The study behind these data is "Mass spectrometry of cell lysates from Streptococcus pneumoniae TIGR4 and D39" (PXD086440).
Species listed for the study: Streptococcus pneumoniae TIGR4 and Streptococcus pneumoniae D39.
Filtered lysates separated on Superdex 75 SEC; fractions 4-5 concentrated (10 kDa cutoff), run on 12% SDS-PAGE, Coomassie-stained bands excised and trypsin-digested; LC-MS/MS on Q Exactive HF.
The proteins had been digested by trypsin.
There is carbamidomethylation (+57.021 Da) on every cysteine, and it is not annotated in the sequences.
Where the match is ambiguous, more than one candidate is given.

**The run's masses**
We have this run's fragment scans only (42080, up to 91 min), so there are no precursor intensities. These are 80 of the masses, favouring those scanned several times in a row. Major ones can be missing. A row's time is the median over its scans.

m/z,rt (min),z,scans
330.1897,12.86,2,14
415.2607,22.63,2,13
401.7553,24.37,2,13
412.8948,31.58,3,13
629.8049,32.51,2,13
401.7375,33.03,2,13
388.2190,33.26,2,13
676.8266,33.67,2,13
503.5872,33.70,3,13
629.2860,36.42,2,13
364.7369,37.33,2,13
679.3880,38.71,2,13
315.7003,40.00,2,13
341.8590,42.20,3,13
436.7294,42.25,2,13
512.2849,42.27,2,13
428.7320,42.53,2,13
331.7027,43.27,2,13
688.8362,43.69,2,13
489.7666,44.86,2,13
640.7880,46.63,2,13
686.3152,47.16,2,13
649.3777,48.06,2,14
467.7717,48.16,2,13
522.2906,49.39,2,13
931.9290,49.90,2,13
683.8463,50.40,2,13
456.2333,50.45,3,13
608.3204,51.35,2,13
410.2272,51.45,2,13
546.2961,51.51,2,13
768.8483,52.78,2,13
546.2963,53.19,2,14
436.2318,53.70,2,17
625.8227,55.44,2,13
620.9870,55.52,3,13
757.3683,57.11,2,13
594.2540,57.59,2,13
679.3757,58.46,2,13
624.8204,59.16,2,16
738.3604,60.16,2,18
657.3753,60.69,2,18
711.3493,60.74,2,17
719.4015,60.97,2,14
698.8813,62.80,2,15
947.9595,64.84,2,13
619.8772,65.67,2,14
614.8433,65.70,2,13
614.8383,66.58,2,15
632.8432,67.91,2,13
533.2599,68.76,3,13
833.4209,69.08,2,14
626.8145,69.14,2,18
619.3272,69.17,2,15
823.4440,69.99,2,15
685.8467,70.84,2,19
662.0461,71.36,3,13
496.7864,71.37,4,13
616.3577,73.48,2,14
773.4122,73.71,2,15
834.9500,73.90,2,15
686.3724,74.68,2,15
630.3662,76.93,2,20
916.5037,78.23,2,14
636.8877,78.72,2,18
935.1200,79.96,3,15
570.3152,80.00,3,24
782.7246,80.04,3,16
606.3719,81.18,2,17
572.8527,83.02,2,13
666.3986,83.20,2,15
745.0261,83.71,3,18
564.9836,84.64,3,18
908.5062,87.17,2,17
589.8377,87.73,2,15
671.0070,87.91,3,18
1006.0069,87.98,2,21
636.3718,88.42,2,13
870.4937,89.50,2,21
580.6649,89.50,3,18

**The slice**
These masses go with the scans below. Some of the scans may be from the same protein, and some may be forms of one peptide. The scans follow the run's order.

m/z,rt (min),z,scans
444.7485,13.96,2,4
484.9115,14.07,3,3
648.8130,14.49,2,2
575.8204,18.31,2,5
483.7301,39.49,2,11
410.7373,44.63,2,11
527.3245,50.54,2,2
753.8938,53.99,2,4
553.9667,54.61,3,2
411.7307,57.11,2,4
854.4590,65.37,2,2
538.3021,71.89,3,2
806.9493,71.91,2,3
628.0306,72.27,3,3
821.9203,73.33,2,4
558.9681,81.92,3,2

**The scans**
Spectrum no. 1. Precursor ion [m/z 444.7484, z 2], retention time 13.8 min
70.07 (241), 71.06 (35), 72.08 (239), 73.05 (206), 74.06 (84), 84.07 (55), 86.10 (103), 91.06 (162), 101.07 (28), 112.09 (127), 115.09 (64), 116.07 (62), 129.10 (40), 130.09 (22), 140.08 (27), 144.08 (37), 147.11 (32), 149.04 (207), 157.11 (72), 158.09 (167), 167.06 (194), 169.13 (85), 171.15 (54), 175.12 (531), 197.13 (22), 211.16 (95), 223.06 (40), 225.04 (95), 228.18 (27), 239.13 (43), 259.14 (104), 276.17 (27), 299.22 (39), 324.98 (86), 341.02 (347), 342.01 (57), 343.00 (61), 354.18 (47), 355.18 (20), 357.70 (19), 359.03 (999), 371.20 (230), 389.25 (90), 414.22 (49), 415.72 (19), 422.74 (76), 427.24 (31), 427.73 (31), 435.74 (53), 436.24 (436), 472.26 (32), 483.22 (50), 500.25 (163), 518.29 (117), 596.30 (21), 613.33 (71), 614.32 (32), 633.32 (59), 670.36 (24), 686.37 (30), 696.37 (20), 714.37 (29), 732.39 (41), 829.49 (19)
Best match: RVDELTR
Assignment confidence: near certain
Peaks accounted for: 175.12 y1 | 436.24 p-17^2 | 72.08 imm(V) | 371.20 b3 | 158.09 y1-17 | 500.25 b4 | 112.09 imm(R-17) | 518.29 y4 | 259.14 y2-17 | 86.10 imm(L/I) | 389.25 y3 | 74.06 imm(T) | 157.11 y1-18 | 613.33 b5 | 633.32 y5 | 435.74 p-18^2 | 483.22 b4-17 | 354.18 b3-17 | 732.39 y6 | 714.37 b6 | 276.17 y2 | 228.18 a2 | 596.30 b5-17 | 696.37 b6-18 | 357.70 b6^2

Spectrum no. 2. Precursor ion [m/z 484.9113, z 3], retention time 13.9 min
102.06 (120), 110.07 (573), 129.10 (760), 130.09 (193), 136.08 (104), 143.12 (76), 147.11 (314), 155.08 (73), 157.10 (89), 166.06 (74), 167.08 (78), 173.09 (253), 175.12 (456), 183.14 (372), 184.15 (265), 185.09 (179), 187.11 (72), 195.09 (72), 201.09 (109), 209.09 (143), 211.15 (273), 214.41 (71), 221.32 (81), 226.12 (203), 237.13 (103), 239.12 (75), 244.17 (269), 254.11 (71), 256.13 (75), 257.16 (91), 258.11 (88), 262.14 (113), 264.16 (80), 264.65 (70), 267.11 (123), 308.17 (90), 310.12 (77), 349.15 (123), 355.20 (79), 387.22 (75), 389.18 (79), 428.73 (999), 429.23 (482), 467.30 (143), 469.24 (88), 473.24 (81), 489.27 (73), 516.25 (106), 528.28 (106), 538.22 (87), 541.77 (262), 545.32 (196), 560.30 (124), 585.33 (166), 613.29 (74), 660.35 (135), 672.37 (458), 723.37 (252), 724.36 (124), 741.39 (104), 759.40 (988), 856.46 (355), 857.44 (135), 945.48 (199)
Best match: AEGIHGDLDQNKR
Assignment confidence: near certain
Peaks accounted for: 110.07 imm(H) | 175.12 y1 | 541.77 y9^2 | 173.09 a2 | 945.48 y8 | 545.32 y4 | 660.35 y5 | 102.06 imm(E) | 201.09 b2 | 528.28 y4-17 | 308.17 GIH internal | 258.11 b3 | 473.24 y8^2 | 310.12 HGD internal | 387.22 y6^2 | 264.65 y4-17^2

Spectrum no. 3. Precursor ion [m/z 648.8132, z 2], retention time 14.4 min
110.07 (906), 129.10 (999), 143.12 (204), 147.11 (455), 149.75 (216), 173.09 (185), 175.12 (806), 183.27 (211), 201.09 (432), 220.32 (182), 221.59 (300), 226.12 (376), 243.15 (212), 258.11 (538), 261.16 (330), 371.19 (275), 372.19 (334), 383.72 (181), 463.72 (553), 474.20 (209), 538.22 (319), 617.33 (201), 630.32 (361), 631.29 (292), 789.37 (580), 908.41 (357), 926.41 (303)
Against scan 2, this peptide measures about 156.10 Da lighter. The peaks in common include that scan's b2 and b3. Moved by the same mass, divided by the ion's charge: that scan's y8 to 789.37 (y7 here), y9^2 to 463.72 (y8^2 here).
Best match: AEGIHGDLDQNK
Assignment confidence: near certain
Peaks accounted for: 129.10 y1-18 | 110.07 imm(H) | 789.37 y7 | 463.72 y8^2 | 258.11 b3 | 147.11 y1 | 201.09 b2 | 908.41 b9 | 372.19 y3-17 | 261.16 y2 | 371.19 b4 | 243.15 y2-18 | 617.33 y5 | 173.09 a2

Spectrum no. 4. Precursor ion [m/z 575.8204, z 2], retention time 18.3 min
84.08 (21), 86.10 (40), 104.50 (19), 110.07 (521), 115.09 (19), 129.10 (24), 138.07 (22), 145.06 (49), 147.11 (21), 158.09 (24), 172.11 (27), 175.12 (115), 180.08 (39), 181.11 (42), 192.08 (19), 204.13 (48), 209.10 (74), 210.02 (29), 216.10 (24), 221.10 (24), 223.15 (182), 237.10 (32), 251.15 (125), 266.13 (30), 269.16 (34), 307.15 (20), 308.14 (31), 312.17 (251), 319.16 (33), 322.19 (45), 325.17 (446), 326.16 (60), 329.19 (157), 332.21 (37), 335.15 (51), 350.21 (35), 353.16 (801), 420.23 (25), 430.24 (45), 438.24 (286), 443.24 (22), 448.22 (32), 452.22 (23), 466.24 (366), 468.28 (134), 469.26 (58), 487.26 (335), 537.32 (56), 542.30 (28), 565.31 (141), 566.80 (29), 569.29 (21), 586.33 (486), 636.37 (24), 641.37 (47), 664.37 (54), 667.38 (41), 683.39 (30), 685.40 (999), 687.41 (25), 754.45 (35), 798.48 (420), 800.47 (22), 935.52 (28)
Best match: SGAHIVVGTPGR
Assignment confidence: near certain
Peaks accounted for: 685.40 y7 | 353.16 b4 | 110.07 imm(H) | 586.33 y6 | 798.48 y8 | 466.24 b5 | 487.26 y5 | 438.24 a5 | 312.17 y3-17 | 223.15 HI-28 internal | 329.19 y3 | 565.31 b6 | 468.28 y9^2 | 251.15 HI internal | 175.12 y1 | 209.10 AH internal | 537.32 a6 | 335.15 b4-18 | 145.06 b2 | 322.19 AHI internal | 430.24 y4 | 181.11 AH-28 internal | 86.10 imm(L/I) | 266.13 GAH internal | 158.09 y1-17 | 216.10 b3

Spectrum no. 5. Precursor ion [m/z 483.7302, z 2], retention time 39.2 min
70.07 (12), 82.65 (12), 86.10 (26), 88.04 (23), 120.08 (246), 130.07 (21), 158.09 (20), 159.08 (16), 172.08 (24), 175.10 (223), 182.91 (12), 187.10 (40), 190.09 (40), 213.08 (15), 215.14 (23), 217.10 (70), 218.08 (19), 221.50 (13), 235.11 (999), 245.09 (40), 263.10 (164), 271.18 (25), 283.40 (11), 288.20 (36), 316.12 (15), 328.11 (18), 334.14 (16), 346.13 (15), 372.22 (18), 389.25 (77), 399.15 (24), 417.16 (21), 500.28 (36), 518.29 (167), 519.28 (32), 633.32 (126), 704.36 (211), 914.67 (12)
Best match: DFADETIR
Assignment confidence: near certain
Peaks accounted for: 235.11 a2 | 120.08 imm(F) | 704.36 y6 | 518.29 y4 | 263.10 b2 | 633.32 y5 | 389.25 y3 | 288.20 y2 | 500.28 y4-18 | 86.10 imm(L/I) | 271.18 y2-17 | 88.04 a1 | 215.14 TI internal | 417.16 ADET internal | 158.09 y1-17 | 372.22 y3-17 | 334.14 b3 | 316.12 ADE internal | 346.13 DET internal

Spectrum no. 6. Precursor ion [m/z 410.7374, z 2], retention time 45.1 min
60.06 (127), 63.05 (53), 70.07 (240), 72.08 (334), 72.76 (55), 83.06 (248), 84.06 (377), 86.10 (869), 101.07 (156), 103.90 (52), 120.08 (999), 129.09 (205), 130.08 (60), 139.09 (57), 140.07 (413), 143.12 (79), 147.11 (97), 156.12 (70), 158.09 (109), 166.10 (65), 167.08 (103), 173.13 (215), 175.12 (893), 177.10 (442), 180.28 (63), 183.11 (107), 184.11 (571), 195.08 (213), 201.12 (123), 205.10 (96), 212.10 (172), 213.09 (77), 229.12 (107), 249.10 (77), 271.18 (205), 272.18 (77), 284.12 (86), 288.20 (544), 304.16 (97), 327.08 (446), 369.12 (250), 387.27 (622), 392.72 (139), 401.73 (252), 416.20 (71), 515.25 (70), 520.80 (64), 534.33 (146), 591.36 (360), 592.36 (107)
Best match: QTGFVIR
Assignment confidence: near certain
Peaks accounted for: 120.08 imm(F) | 175.12 y1 | 86.10 imm(L/I) | 387.27 y3 | 288.20 y2 | 177.10 GF-28 internal | 591.36 y5 | 72.08 imm(V) | 401.73 p-18^2 | 271.18 y2-17 | 212.10 b2-18 | 101.07 a1 | 534.33 y4 | 158.09 y1-17 | 304.16 GFV internal | 205.10 GF internal | 213.09 b2-17 | 416.20 b4-18 | 515.25 b5-18

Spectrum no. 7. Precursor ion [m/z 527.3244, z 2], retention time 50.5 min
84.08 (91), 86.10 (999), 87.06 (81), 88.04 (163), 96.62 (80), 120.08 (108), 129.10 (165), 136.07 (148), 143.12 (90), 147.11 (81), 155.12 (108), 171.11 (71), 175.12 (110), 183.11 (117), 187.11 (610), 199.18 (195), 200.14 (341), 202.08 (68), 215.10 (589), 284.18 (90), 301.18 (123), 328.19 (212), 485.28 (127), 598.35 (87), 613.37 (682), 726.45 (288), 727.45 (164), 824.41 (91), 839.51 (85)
Best match: DVIIGVRPGK
Assignment confidence: near certain
Peaks accounted for: 86.10 imm(L/I) | 613.37 y6 | 187.11 a2 | 215.10 b2 | 726.45 y7 | 328.19 b3 | 129.10 y1-18 | 88.04 a1 | 301.18 y3 | 84.08 imm(K-17) | 143.12 IG-28 internal | 147.11 y1 | 171.11 IG internal

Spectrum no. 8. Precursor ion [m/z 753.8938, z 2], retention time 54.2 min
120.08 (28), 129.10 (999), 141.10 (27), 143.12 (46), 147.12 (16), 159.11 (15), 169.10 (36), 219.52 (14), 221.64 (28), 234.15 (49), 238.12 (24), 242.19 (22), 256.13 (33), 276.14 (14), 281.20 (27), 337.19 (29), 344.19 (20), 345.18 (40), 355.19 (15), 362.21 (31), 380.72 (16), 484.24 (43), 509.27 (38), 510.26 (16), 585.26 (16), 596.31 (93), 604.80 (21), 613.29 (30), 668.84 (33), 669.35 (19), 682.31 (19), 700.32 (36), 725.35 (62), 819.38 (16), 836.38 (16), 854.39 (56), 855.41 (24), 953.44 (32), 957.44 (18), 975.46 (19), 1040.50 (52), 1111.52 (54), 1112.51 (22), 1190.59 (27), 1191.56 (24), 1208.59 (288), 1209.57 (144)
Best match: GLKPASVEESFQSK
Assignment confidence: near certain
Peaks accounted for: 129.10 y1-18 | 1208.59 y11 | 596.31 y5 | 725.35 y6 | 854.39 y7 | 1111.52 y10 | 1040.50 y9 | 234.15 y2 | 143.12 a2 | 345.18 y3-17 | 509.27 y4 | 668.84 y12^2 | 256.13 PAS internal | 362.21 y3 | 613.29 PASVEE internal | 120.08 imm(F) | 281.20 b3-18 | 1190.59 y11-18 | 1191.56 y11-17 | 604.80 y11^2 | 344.19 y3-18 | 836.38 y7-18 | 147.12 y1

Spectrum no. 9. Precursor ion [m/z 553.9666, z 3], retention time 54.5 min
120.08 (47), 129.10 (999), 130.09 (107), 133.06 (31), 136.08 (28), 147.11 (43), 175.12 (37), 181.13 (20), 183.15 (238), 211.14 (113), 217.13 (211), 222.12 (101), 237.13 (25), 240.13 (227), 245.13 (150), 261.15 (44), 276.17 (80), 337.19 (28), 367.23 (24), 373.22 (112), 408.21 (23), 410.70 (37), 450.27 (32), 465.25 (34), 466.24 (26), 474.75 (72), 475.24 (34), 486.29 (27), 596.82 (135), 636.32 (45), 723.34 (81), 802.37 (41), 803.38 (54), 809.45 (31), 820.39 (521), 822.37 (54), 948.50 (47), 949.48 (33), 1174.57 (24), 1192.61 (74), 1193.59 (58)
Best match: EKPLPFKPSGNGFGGK
Assignment confidence: near certain
Peaks accounted for: 129.10 y1-18 | 820.39 y9 | 240.13 b2-18 | 596.82 y12^2 | 373.22 PFK internal | 723.34 y8 | 1192.61 y12 | 474.75 y10^2 | 803.38 y9-17 | 120.08 imm(F) | 948.50 y10 | 636.32 y7 | 261.15 y3 | 147.11 y1 | 802.37 y9-18 | 410.70 y9^2 | 465.25 y5 | 450.27 b4-18 | 337.19 b3-18 | 466.24 y10-17^2

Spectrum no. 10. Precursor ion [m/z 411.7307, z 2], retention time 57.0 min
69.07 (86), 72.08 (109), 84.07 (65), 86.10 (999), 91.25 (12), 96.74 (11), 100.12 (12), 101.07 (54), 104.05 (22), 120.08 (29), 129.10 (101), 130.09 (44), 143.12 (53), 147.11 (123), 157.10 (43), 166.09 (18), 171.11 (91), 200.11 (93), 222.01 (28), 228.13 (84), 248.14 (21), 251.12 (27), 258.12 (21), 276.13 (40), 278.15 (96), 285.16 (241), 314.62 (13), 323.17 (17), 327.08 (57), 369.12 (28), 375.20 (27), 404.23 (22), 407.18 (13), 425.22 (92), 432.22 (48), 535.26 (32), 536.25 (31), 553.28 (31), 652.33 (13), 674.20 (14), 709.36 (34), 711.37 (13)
Best match: IGVQFMK
Assignment confidence: near certain
Peaks accounted for: 86.10 imm(L/I) | 285.16 GVQ internal | 147.11 y1 | 72.08 imm(V) | 129.10 y1-18 | 278.15 y2 | 425.22 y3 | 228.13 VQ internal | 101.07 imm(Q) | 143.12 a2 | 432.22 GVQF internal | 130.09 y1-17 | 157.10 GV internal | 276.13 QF internal | 709.36 y6 | 553.28 y4 | 536.25 y4-17 | 120.08 imm(F) | 375.20 VQF internal | 104.05 imm(M) | 248.14 QF-28 internal

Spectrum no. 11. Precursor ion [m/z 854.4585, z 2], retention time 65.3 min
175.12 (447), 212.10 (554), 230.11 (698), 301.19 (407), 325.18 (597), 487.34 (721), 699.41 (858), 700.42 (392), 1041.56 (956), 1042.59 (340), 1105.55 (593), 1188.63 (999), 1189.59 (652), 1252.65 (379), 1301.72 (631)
Best match: QTLLFSATM(ox)PDAIKR
Assignment confidence: very likely
Peaks accounted for: 699.41 y6 | 487.34 y4 | 230.11 b2 | 325.18 b3-18 | 1105.55 y10 | 212.10 b2-18 | 175.12 y1 | 1252.65 y11

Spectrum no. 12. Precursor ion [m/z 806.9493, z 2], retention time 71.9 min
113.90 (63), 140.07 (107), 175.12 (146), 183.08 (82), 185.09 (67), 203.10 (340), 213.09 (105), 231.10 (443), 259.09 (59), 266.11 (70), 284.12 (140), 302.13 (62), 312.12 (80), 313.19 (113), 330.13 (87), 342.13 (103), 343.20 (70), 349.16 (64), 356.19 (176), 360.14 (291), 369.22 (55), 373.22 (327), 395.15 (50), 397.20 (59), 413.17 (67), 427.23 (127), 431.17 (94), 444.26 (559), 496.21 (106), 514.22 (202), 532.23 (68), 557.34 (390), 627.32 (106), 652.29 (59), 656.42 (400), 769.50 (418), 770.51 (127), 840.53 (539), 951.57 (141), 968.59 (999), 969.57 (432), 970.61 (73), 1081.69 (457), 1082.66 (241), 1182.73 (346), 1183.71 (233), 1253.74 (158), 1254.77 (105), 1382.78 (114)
Best match: TEEATIQALVIAPTR
Assignment confidence: near certain
Peaks accounted for: 968.59 y9 | 444.26 y4 | 840.53 y8 | 1081.69 y10 | 231.10 b2 | 769.50 y7 | 656.42 y6 | 557.34 y5 | 1182.73 y11 | 203.10 a2 | 373.22 y3 | 360.14 b3 | 514.22 b5-18 | 356.19 y3-17 | 1253.74 y12 | 175.12 y1 | 951.57 y9-17 | 284.12 EAT-18 internal | 427.23 y4-17 | 1382.78 y13 | 313.19 IQA internal | 213.09 b2-18 | 342.13 b3-18 | 431.17 b4 | 330.13 EEA internal | 312.12 EEA-18 internal | 532.23 b5 | 413.17 b4-18 | 302.13 EAT internal

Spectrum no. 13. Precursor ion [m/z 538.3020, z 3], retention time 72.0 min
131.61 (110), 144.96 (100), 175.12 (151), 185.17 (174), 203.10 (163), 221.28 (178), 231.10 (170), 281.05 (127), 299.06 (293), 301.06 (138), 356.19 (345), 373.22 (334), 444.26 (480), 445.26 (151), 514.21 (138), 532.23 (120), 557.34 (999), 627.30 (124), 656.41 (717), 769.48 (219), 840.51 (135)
Same neutral mass as scan 12, in a different charge state and at about the same time. Recurring here: scan 12's b2, b5, y1, y3, y4, y5, y6 and y7.
Best match: TEEATIQALVIAPTR
Assignment confidence: near certain
Peaks accounted for: 557.34 y5 | 656.41 y6 | 444.26 y4 | 356.19 y3-17 | 373.22 y3 | 769.48 y7 | 231.10 b2 | 203.10 a2 | 175.12 y1 | 514.21 b5-18 | 627.30 b6-18 | 532.23 b5

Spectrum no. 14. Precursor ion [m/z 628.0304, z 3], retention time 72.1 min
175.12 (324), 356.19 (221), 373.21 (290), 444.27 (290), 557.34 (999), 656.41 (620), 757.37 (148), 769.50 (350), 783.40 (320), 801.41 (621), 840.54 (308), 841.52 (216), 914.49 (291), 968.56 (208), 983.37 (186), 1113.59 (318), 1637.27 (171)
Against scan 13, the neutral mass is about 269.19 Da heavier. Shared peaks include that scan's y1, y3, y5, y6 and y7. Moved by the same mass: scan 13's b5 to 801.41 (b7 here).
Best match: IRTEEATIQALVIAPTR
Assignment confidence: near certain
Peaks accounted for: 557.34 y5 | 801.41 b7 | 656.41 y6 | 769.50 y7 | 175.12 y1 | 783.40 b7-18 | 1113.59 b10 | 840.54 y8 | 914.49 b8 | 373.21 y3 | 356.19 y3-17

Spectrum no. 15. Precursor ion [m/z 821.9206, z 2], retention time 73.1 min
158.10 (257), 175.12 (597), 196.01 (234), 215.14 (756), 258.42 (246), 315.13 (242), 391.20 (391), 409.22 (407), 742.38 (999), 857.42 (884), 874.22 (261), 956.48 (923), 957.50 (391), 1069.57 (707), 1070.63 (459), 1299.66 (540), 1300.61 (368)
Best match: ELTTELVDQYYIR
Assignment confidence: near certain
Peaks accounted for: 742.38 y5 | 956.48 y7 | 857.42 y6 | 215.14 a2 | 1069.57 y8 | 175.12 y1 | 1299.66 y10 | 158.10 y1-17

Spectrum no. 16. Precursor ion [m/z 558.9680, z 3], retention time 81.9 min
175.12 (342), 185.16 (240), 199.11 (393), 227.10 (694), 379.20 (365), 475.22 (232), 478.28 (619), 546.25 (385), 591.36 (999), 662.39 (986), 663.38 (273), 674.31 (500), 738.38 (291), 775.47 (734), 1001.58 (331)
Best match: LM(ox)DVAQPELAIVFGR
Assignment confidence: near certain
Peaks accounted for: 591.36 y5 | 662.39 y6 | 775.47 y7 | 227.10 PE internal | 478.28 y4 | 674.31 b6 | 199.11 PE-28 internal | 546.25 b5 | 379.20 y3 | 175.12 y1 | 1001.58 y9 | 475.22 b4

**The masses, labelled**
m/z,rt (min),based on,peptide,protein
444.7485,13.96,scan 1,RVDELTR,cshA
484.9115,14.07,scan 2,AEGIHGDLDQNKR,cshA
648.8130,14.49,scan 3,AEGIHGDLDQNK,cshA
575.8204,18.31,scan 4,SGAHIVVGTPGR,cshA
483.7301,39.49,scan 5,DFADETIR,cshA
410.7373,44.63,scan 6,QTGFVIR,cshA
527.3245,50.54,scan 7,DVIIGVRPGK,ilvC
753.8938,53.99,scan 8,GLKPASVEESFQSK,cshA
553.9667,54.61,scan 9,EKPLPFKPSGNGFGGK,cshA
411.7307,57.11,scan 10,IGVQFMK,cshA
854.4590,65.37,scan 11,QTLLFSATM(ox)PDAIKR,cshA
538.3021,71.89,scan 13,TEEATIQALVIAPTR,cshA
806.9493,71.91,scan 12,TEEATIQALVIAPTR,cshA
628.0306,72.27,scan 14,IRTEEATIQALVIAPTR,cshA
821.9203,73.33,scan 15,ELTTELVDQYYIR,cshA
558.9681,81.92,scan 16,LM(ox)DVAQPELAIVFGR,cshA

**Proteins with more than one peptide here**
- Scans 1, 2, 3, 4, 5, 6, 8, 9, 10, 11, 12, 13, 14, 15 and 16: 14 peptides of DEAD-box ATP-dependent RNA helicase CshA (cshA, P0A4D7). These scans cover residues 63-79, 118-129, 176-197, 208-220, 233-247, 251-257, 266-278, 364-377, 388-395, 440-455 and 513-519 of its 524 residues.